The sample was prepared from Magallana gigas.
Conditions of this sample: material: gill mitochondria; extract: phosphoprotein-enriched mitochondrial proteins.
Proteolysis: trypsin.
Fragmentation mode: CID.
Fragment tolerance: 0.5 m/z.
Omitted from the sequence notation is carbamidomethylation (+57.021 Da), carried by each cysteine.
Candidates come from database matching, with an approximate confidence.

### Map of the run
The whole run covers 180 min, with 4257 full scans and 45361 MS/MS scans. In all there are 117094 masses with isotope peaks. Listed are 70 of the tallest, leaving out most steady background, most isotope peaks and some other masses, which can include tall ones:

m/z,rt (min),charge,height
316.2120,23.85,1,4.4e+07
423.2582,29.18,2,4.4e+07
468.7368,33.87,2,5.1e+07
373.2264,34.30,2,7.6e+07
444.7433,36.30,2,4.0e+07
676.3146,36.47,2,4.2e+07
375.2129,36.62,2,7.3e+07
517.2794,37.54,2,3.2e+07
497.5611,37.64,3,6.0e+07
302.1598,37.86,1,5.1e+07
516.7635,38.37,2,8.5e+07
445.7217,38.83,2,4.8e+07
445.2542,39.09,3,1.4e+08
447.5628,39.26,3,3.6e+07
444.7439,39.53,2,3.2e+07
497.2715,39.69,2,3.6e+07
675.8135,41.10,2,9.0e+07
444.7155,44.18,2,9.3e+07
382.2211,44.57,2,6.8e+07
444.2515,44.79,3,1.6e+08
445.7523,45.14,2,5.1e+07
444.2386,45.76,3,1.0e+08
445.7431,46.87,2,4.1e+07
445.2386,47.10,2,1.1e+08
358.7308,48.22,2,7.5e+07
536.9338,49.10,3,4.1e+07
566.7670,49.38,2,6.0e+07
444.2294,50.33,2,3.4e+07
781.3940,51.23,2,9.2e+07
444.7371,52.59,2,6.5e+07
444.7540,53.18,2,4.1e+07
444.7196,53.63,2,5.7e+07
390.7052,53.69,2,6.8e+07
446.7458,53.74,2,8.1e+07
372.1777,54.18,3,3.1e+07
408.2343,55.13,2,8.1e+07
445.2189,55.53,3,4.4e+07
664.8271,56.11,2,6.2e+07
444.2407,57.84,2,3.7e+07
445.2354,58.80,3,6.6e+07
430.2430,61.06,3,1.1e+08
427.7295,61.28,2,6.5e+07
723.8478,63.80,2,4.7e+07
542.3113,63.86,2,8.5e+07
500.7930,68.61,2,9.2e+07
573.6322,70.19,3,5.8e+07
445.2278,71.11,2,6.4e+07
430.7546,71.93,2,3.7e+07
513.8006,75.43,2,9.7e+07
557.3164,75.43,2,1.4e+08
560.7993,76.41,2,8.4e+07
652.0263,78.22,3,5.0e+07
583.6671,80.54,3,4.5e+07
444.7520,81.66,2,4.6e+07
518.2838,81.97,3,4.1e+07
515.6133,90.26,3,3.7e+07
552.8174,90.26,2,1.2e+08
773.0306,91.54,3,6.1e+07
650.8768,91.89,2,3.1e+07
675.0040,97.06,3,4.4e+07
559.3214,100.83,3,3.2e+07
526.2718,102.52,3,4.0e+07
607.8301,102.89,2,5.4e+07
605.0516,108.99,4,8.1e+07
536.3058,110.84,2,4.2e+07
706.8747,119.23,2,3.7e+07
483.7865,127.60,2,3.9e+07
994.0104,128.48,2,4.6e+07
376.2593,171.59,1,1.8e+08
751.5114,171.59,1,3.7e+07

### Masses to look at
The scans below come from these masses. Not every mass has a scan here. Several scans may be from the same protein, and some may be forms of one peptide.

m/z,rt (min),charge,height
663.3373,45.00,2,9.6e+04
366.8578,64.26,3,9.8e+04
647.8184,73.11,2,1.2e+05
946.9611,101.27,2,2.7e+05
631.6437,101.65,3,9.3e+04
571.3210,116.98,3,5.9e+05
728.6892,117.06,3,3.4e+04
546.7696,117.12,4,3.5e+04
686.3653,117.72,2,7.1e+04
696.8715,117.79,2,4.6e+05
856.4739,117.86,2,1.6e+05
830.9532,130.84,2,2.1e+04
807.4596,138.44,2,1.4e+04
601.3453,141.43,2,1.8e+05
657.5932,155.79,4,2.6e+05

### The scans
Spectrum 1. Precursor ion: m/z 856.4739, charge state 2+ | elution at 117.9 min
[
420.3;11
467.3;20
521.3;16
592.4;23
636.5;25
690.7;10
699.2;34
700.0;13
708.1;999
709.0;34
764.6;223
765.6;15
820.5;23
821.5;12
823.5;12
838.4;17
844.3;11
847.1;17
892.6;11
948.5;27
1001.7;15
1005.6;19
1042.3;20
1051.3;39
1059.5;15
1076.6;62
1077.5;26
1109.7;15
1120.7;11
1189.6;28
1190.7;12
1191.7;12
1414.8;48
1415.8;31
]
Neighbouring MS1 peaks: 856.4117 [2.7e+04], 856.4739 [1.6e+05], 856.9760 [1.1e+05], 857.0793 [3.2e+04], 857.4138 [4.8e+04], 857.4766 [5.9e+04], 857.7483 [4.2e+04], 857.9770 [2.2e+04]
Peptide: LALPQIQQIDATLCK
Confidence: 0.99
Fragment annotation:
- 420.3: y3
- 521.3: y4
- 592.4: y5
- 636.5: b6
- 708.1: y12(2+)
- 764.6: y13(2+) or b7
- 820.5: y7
- 821.5: y7 iso1
- 892.6: b8
- 948.5: y8
- 1005.6: b9
- 1076.6: y9
- 1077.5: y9 iso1
- 1120.7: b10
- 1189.6: y10
- 1190.7: y10 iso1
- 1191.7: b11
- 1414.8: y12
- 1415.8: y12 iso1

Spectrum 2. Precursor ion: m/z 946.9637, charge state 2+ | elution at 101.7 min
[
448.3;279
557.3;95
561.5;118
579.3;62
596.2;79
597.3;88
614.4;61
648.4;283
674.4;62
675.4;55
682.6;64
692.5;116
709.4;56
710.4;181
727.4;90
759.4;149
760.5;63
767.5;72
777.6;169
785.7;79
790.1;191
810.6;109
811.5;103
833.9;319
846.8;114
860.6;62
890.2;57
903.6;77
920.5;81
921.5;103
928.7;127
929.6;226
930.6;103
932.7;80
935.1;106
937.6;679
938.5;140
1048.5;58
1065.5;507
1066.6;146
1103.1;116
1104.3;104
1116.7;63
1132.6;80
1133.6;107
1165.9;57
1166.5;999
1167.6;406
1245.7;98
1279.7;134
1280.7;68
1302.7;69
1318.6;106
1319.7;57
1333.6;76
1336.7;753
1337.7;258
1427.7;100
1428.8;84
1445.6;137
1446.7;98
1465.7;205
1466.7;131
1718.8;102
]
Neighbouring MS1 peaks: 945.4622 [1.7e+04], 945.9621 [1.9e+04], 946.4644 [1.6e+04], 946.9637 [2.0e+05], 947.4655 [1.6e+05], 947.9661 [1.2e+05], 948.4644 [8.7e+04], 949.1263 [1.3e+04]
Peptide: ISNLEGLTQCESLCLR
Confidence: 0.99
Fragment annotation:
- 448.3: y3
- 557.3: b5
- 561.5: y4
- 596.2: b6-18
- 597.3: b6-17
- 614.4: b6
- 648.4: y5
- 709.4: b7-18
- 710.4: b7-17
- 727.4: b7
- 759.4: y6-18
- 777.6: y6
- 790.1: y13(2+)
- 810.6: b8-18
- 920.5: y7-17
- 937.6: y7
- 938.5: y7 iso1
- 1048.5: y8-17
- 1065.5: y8
- 1066.6: y8 iso1
- 1116.7: b10
- 1166.5: y9
- 1167.6: y9 iso1
- 1245.7: b11
- 1279.7: y10
- 1280.7: y10 iso1
- 1318.6: y11-18
- 1336.7: y11
- 1337.7: y11 iso1
- 1427.7: b13-18
- 1445.6: b13
- 1446.7: b13 iso1
- 1465.7: y12
- 1466.7: y12 iso1
- 1718.8: b15

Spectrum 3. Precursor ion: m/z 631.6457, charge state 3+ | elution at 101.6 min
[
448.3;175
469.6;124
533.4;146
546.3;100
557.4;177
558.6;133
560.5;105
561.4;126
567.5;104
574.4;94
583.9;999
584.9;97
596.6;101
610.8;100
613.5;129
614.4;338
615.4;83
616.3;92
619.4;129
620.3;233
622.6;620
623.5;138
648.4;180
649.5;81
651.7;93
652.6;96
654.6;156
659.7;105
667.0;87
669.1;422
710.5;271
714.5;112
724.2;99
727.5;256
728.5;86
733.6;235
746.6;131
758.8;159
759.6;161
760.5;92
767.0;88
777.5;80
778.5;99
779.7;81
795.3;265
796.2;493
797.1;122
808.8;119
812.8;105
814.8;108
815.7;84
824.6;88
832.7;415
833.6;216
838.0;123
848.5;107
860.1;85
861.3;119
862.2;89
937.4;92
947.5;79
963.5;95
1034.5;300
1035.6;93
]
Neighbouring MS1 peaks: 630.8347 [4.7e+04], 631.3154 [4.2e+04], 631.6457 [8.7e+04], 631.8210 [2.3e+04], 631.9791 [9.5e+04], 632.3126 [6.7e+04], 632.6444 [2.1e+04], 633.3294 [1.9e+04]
The same neutral mass as scan 2, at another charge and at about the same time. Recurring here: scan 2's b5, b6, b7, y3, y4, y5, y6 and y7.
Peptide: ISNLEGLTQCESLCLR
Confidence: 0.99
Fragment annotation:
- 448.3: y3
- 533.4: y8(2+)
- 557.4: b5
- 561.4: y4
- 583.9: y9(2+)
- 614.4: b6
- 615.4: b6 iso1
- 648.4: y5
- 649.5: y5 iso1
- 667.0: b12(2+)
- 669.1: y11(2+)
- 710.5: b7-17
- 727.5: b7
- 728.5: b7 iso1
- 733.6: y12(2+)
- 777.5: y6
- 860.1: b15(2+)
- 937.4: y7

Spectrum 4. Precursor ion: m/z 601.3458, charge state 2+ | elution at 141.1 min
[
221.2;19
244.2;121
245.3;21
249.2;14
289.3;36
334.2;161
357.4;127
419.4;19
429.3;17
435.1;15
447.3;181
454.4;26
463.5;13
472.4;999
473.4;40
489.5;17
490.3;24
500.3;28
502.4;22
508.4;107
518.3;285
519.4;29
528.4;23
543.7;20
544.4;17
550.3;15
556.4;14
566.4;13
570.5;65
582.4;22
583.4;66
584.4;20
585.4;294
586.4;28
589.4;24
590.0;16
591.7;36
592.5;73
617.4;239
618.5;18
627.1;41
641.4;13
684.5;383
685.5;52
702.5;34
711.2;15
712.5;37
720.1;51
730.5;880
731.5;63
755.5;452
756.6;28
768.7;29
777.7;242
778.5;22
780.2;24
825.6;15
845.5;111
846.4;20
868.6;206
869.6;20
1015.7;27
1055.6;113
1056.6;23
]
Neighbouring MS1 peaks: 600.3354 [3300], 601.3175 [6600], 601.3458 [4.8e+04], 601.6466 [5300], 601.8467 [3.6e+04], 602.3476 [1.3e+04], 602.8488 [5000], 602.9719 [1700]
Peptide: DAFLAVLDPIK
Confidence: 0.99
Fragment annotation:
- 334.2: b3
- 357.4: y3
- 429.3: b4-18
- 447.3: b4
- 472.4: y4
- 473.4: y4 iso1
- 490.3: a5
- 500.3: b5-18
- 508.4: y9(2+)
- 518.3: b5
- 519.4: b5 iso1
- 585.4: y5
- 586.4: y5 iso1
- 589.4: a6
- 592.5: precursor-18(2+)
- 617.4: b6
- 618.5: b6 iso1
- 684.5: y6
- 685.5: y6 iso1
- 702.5: a7
- 712.5: b7-18
- 730.5: b7
- 731.5: b7 iso1
- 755.5: y7
- 756.6: y7 iso1
- 845.5: b8
- 846.4: b8 iso1
- 868.6: y8
- 869.6: y8 iso1
- 1015.7: y9
- 1055.6: b10
- 1056.6: b10 iso1

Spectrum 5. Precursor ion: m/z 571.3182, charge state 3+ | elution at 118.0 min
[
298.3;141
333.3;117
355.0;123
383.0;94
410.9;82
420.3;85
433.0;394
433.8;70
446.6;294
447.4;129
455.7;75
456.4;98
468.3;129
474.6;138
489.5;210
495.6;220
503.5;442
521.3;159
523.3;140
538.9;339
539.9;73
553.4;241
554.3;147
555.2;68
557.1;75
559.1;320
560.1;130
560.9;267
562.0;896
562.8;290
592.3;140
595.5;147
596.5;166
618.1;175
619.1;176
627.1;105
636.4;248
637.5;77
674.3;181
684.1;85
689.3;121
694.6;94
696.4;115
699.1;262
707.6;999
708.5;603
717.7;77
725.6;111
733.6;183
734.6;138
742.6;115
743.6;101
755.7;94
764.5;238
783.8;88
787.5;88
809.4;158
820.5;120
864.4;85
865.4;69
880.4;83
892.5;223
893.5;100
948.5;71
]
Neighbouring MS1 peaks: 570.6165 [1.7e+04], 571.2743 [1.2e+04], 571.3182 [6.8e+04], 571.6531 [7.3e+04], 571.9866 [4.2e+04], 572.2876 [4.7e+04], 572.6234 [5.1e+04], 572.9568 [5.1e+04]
Same neutral mass as scan 1, at another charge and at about the same time. Shared peaks include scan 1's b6, b8, y3, y4, y5, y7, y8 and y12(2+).
Peptide: LALPQIQQIDATLCK
Confidence: 0.99
Fragment annotation:
- 298.3: b3
- 383.0: b7(2+)
- 410.9: y7(2+)
- 420.3: y3
- 474.6: y8(2+)
- 503.5: b9(2+)
- 521.3: y4
- 523.3: b5
- 538.9: y9(2+)
- 560.9: b10(2+)
- 592.3: y5
- 595.5: y10(2+)
- 596.5: b11(2+)
- 636.4: b6
- 637.5: b6 iso1
- 689.3: y6-18
- 707.6: y12(2+)
- 764.5: y13(2+) or b7
- 820.5: y7
- 892.5: b8
- 893.5: b8 iso1
- 948.5: y8

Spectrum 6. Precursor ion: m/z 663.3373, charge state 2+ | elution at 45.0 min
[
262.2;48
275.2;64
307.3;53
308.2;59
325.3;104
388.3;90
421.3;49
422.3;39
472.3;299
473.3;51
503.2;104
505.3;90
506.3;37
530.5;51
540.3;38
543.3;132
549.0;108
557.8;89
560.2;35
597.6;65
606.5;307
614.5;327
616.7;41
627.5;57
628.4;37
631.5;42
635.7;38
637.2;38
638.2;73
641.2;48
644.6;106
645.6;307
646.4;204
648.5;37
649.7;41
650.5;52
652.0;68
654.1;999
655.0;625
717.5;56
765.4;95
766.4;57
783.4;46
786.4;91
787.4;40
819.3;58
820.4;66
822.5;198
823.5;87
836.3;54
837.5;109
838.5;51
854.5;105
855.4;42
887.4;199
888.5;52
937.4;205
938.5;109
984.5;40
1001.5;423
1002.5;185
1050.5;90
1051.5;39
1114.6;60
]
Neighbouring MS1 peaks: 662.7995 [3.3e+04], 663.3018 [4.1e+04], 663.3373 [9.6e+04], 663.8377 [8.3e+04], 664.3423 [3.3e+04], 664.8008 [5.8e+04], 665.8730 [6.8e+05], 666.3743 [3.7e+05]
Peptide: NPINTDQAPIDK
Confidence: 0.99
Fragment annotation:
- 262.2: y2
- 307.3: b3-18
- 308.2: b3-17
- 325.3: b3
- 421.3: b4-18
- 472.3: y4
- 473.3: y4 iso1
- 540.3: b5
- 543.3: y5
- 549.0: y10-18(2+)
- 557.8: y10(2+)
- 606.5: y11(2+)
- 654.1: precursor-18(2+)
- 765.4: b7-18
- 783.4: b7
- 786.4: y7
- 787.4: y7 iso1
- 836.3: b8-18
- 837.5: b8-17
- 838.5: b8-17 iso1
- 854.5: b8
- 855.4: b8 iso1
- 887.4: y8
- 888.5: y8 iso1
- 984.5: y9-17
- 1001.5: y9
- 1002.5: y9 iso1
- 1114.6: y10

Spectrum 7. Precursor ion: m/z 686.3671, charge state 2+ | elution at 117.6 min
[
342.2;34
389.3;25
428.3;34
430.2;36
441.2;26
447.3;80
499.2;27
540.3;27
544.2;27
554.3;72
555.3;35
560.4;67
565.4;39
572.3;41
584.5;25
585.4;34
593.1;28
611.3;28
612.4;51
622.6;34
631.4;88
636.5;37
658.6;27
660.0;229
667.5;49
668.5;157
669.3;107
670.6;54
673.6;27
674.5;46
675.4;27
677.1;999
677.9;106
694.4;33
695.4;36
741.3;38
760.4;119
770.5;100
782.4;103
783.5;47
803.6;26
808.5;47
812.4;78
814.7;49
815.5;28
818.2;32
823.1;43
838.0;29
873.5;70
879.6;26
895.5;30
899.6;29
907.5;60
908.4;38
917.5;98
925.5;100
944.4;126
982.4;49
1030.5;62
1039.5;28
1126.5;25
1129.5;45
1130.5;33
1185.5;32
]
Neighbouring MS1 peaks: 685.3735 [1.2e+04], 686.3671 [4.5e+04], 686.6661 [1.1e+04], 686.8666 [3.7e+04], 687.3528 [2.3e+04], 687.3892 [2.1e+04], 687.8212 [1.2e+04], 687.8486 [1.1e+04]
Peptide: DAAGIALEAINSAR
Confidence: 0.99
Fragment annotation:
- 428.3: b5
- 430.2: y4-17
- 447.3: y4
- 499.2: b6
- 560.4: y5
- 612.4: b7
- 631.4: y6
- 677.1: precursor-18(2+)
- 741.3: b8
- 760.4: y7
- 812.4: b9
- 873.5: y8
- 907.5: b10-18
- 908.4: b10-18 iso1
- 925.5: b10
- 944.4: y9
- 1039.5: b11
- 1126.5: b12

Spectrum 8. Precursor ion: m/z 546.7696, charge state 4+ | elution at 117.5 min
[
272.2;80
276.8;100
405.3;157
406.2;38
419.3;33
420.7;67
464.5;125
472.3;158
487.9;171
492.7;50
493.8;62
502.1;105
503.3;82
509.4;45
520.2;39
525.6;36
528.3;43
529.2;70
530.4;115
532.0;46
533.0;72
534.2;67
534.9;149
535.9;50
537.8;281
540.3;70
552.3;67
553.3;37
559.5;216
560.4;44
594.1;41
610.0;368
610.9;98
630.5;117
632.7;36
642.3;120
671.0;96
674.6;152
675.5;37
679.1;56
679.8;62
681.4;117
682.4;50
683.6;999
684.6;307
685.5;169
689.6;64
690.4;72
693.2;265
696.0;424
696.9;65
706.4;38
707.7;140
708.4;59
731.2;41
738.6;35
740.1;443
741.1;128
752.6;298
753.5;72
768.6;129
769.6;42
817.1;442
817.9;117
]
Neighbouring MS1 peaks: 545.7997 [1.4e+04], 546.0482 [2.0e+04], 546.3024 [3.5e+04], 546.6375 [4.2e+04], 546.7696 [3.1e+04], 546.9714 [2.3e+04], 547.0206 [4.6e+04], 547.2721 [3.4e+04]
Peptide: MENVGHLVHLEMLEFGSNK
Confidence: 0.95
Fragment annotation:
- 276.8: y5(2+)
- 405.3: y4
- 406.2: y4 iso1
- 464.5: b12(3+)
- 502.1: b13(3+)
- 509.4: b9(2+)
- 552.3: y5
- 630.5: b11(2+)
- 642.3: y17(3+) or b17(3+)
- 681.4: y6
- 682.4: y6 iso1
- 696.0: b12(2+)
- 752.6: b13(2+)
- 817.1: b14(2+)

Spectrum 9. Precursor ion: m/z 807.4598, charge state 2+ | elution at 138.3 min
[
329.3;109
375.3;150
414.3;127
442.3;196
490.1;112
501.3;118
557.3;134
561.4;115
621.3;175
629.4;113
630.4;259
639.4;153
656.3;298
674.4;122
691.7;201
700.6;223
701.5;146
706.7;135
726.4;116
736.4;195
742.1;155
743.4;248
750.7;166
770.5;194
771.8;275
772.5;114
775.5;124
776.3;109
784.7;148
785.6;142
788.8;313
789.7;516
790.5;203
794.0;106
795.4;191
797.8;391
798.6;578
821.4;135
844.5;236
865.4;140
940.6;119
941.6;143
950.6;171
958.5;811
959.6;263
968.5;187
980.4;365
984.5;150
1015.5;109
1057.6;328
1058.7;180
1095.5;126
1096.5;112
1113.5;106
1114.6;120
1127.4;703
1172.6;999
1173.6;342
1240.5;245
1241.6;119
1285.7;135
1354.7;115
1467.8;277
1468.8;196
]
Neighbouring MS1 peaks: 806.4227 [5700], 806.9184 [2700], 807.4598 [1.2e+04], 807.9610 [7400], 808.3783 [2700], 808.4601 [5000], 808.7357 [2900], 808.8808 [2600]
Peptide: ITNIDVNTLEQLIK
Confidence: 0.99
Fragment annotation:
- 414.3: a4
- 442.3: b4
- 501.3: y4
- 557.3: b5
- 630.4: y5
- 639.4: b6-17
- 656.3: b6
- 700.6: y12(2+)
- 726.4: y6-17
- 743.4: y6
- 770.5: b7
- 798.6: precursor-18(2+)
- 844.5: y7
- 940.6: y8-18
- 958.5: y8
- 959.6: y8 iso1
- 984.5: b9
- 1057.6: y9
- 1058.7: y9 iso1
- 1095.5: b10-18
- 1113.5: b10
- 1172.6: y10
- 1173.6: y10 iso1
- 1285.7: y11
- 1354.7: b12
- 1467.8: b13
- 1468.8: b13 iso1

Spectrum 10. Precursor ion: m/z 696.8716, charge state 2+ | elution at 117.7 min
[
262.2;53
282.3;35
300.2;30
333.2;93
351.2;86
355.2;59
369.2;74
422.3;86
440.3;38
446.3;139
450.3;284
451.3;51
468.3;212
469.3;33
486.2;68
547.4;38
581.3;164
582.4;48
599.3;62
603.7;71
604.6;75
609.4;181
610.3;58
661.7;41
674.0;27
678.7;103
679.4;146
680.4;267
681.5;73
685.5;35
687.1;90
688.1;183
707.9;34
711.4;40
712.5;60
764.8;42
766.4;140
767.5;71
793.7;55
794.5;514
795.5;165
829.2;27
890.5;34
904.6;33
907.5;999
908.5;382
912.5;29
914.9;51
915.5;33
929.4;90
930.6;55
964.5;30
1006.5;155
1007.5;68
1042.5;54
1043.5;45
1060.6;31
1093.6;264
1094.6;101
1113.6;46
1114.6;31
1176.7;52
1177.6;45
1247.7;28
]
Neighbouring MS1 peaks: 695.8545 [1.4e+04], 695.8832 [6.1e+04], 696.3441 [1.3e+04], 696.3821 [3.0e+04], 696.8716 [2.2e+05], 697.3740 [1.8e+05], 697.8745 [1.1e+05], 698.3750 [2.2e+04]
Peptide: EGLSVLNAYLADK
Confidence: 0.99
Fragment annotation:
- 262.2: y2
- 282.3: b3-18
- 300.2: b3
- 333.2: y3
- 369.2: b4-18
- 446.3: y4
- 468.3: b5-18
- 486.2: b5
- 547.4: y10(2+)
- 581.3: b6-18
- 582.4: b6-18 iso1
- 599.3: b6
- 609.4: y5
- 610.3: y5 iso1
- 680.4: y6
- 681.5: y6 iso1
- 685.5: a7
- 688.1: precursor-18(2+)
- 766.4: b8-18
- 794.5: y7
- 795.5: y7 iso1
- 890.5: y8-17
- 907.5: y8
- 908.5: y8 iso1
- 929.4: b9-18
- 1006.5: y9
- 1007.5: y9 iso1
- 1042.5: b10-18
- 1060.6: b10
- 1093.6: y10
- 1094.6: y10 iso1
- 1113.6: b11-18

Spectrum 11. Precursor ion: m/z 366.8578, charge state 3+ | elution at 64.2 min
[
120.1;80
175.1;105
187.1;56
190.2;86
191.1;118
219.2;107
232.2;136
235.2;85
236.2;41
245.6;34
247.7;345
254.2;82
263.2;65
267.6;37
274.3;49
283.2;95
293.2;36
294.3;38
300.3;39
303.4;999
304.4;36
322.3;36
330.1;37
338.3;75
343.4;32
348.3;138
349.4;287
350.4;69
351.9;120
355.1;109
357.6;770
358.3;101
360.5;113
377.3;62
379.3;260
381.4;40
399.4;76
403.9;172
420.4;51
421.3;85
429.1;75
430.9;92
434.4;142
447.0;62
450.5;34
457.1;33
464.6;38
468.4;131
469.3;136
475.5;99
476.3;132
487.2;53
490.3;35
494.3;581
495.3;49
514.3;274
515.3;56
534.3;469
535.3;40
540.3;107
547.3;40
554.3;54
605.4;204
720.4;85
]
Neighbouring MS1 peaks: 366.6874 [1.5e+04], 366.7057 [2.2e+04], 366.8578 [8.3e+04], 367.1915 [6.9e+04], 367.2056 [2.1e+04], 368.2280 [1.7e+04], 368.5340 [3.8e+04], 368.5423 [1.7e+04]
Peptide: KYELADFGR
Confidence: 0.99
Fragment annotation:
- 120.1: imm F
- 175.1: y1
- 190.2: y3(2+)
- 232.2: y2
- 247.7: y4(2+)
- 267.6: b4(2+)
- 283.2: y5(2+)
- 303.4: b5(2+)
- 351.9: b6-18(2+)
- 379.3: y3
- 421.3: b3
- 434.4: b7(2+)
- 476.3: y4-18
- 494.3: y4
- 495.3: y4 iso1
- 534.3: b4
- 535.3: b4 iso1
- 547.3: y5-18
- 605.4: b5
- 720.4: b6

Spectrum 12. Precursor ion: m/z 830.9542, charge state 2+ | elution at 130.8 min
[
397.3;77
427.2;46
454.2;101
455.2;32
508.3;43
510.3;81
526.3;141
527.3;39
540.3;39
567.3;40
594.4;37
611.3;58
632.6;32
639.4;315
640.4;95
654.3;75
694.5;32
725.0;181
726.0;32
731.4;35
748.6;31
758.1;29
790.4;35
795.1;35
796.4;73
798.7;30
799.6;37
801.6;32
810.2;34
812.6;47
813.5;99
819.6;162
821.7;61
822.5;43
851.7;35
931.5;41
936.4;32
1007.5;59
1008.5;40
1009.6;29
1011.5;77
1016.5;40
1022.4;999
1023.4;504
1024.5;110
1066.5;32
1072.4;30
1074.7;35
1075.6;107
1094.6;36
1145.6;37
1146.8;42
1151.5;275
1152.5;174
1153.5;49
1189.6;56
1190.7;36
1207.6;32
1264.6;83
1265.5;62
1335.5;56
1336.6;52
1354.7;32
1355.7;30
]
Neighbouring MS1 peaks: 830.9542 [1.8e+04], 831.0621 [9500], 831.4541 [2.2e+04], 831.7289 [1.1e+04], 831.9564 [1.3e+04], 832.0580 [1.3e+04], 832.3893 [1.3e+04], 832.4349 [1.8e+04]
Peptide: LVIALEPEAASIFCK
Confidence: 0.50
Not ruled out: LVIALEPEAASLFCK (prob. 0.50)
Fragment annotation (best match):
- 397.3: b4
- 454.2: y3
- 455.2: y3 iso1
- 510.3: b5
- 567.3: y4
- 611.3: a6
- 639.4: b6
- 640.4: b6 iso1
- 654.3: y5
- 725.0: y13(2+)
- 796.4: y7
- 936.4: b9
- 1007.5: b10
- 1008.5: b10 iso1
- 1022.4: y9
- 1023.4: y9 iso1
- 1094.6: b11
- 1151.5: y10
- 1152.5: y10 iso1
- 1189.6: b12-18
- 1190.7: b12-18 iso1
- 1207.6: b12
- 1264.6: y11
- 1265.5: y11 iso1
- 1354.7: b13
- 1355.7: b13 iso1

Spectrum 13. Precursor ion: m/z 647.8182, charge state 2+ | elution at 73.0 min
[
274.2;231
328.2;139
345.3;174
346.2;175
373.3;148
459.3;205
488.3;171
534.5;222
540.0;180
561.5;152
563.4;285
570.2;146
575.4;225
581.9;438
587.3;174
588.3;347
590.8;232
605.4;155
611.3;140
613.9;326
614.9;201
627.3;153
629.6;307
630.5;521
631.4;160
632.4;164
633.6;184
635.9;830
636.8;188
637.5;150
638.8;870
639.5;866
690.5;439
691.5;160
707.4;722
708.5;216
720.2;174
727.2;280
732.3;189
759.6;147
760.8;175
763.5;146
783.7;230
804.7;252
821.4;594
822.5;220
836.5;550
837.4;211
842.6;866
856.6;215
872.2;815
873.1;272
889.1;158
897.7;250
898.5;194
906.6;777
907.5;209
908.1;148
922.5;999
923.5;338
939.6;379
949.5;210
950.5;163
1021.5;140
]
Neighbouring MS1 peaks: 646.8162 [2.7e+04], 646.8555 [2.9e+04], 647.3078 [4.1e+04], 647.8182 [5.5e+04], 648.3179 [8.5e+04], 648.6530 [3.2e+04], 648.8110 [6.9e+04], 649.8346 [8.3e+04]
Peptide: TGDVTMDSSLIR
Confidence: 0.99
Fragment annotation:
- 274.2: b3
- 345.3: a4
- 373.3: b4
- 488.3: y4
- 575.4: y5
- 587.3: b6-18
- 605.4: b6
- 638.8: precursor-18(2+)
- 690.5: y6
- 691.5: y6 iso1
- 720.2: b7
- 821.4: y7
- 822.5: y7 iso1
- 922.5: y8
- 923.5: y8 iso1
- 1021.5: y9

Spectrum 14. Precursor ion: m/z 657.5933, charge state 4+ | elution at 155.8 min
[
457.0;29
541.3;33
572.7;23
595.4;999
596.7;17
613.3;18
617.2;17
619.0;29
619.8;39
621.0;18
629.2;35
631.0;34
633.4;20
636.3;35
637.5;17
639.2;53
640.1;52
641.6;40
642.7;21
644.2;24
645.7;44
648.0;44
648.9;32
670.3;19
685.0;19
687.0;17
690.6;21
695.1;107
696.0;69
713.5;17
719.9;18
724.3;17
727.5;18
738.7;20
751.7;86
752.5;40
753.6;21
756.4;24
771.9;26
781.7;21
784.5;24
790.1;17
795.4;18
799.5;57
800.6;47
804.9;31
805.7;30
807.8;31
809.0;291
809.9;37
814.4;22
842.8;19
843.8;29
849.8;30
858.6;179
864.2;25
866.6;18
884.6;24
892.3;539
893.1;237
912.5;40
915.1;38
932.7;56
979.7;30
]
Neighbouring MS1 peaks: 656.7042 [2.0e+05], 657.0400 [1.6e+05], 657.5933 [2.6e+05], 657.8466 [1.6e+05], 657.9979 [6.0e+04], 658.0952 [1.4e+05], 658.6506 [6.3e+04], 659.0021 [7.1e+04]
Peptide: KIEGLEELVNLEELYASHNGIEK
Confidence: 0.90
Fragment annotation:
- 541.3: b5
- 695.1: y12(2+)
- 751.7: y13(2+)
- 784.5: y7
- 799.5: b7
- 809.0: y14(2+)
- 858.6: y15(2+)
- 912.5: b8

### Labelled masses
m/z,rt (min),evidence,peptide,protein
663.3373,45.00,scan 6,NPINTDQAPIDK,Ras-related protein Rab-14 (K1QC78)
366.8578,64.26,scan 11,KYELADFGR,Ig-like domain-containing protein (A0A8W8N426)
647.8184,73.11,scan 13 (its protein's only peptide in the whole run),TGDVTMDSSLIR,"Elongation factor G, mitochondrial (K1QST9) (rests on one peptide)"
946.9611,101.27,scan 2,ISNLEGLTQCESLCLR,Protein phosphatase 1 regulatory subunit 7 (K1PYQ1)
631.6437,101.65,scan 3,ISNLEGLTQCESLCLR,Protein phosphatase 1 regulatory subunit 7 (K1PYQ1)
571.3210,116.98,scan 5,LALPQIQQIDATLCK,Protein phosphatase 1 regulatory subunit 7 (K1PYQ1)
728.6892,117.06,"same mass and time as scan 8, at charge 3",MENVGHLVHLEMLEFGSNK,Protein phosphatase 1 regulatory subunit 7 (K1PYQ1)
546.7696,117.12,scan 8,MENVGHLVHLEMLEFGSNK,Protein phosphatase 1 regulatory subunit 7 (K1PYQ1)
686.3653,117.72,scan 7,DAAGIALEAINSAR,SRP54-type proteins GTP-binding domain-containing protein (A0A8W8LK10)
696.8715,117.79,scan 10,EGLSVLNAYLADK,Elongation factor 1-beta (K1RCW3)
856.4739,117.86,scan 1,LALPQIQQIDATLCK,Protein phosphatase 1 regulatory subunit 7 (K1PYQ1)
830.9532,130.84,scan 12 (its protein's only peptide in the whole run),LVIALEPEAASIFCK (I or L uncertain),Heat shock 70 kDa protein 12A (A0A8W8KW22) (rests on one peptide)
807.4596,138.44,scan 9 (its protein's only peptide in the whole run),ITNIDVNTLEQLIK,Caspase-8 (K1PCS0) (rests on one peptide)
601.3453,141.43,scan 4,DAFLAVLDPIK,Ig-like domain-containing protein (A0A8W8N426)
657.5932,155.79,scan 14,KIEGLEELVNLEELYASHNGIEK,Protein phosphatase 1 regulatory subunit 7 (K1PYQ1)

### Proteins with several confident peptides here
- Scans 1, 2, 3, 5, 8 and 14: 4 peptides of Protein phosphatase 1 regulatory subunit 7 (CGI_10003556, K1PYQ1, Magallana gigas). These scans cover residues 59-74, 147-165, 212-234 and 319-333 of its 333 residues.
- Scans 4 and 11: 2 peptides of Ig-like domain-containing protein (A0A8W8N426, Magallana gigas). These scans cover residues 276-284 and 418-428 of its 677 residues.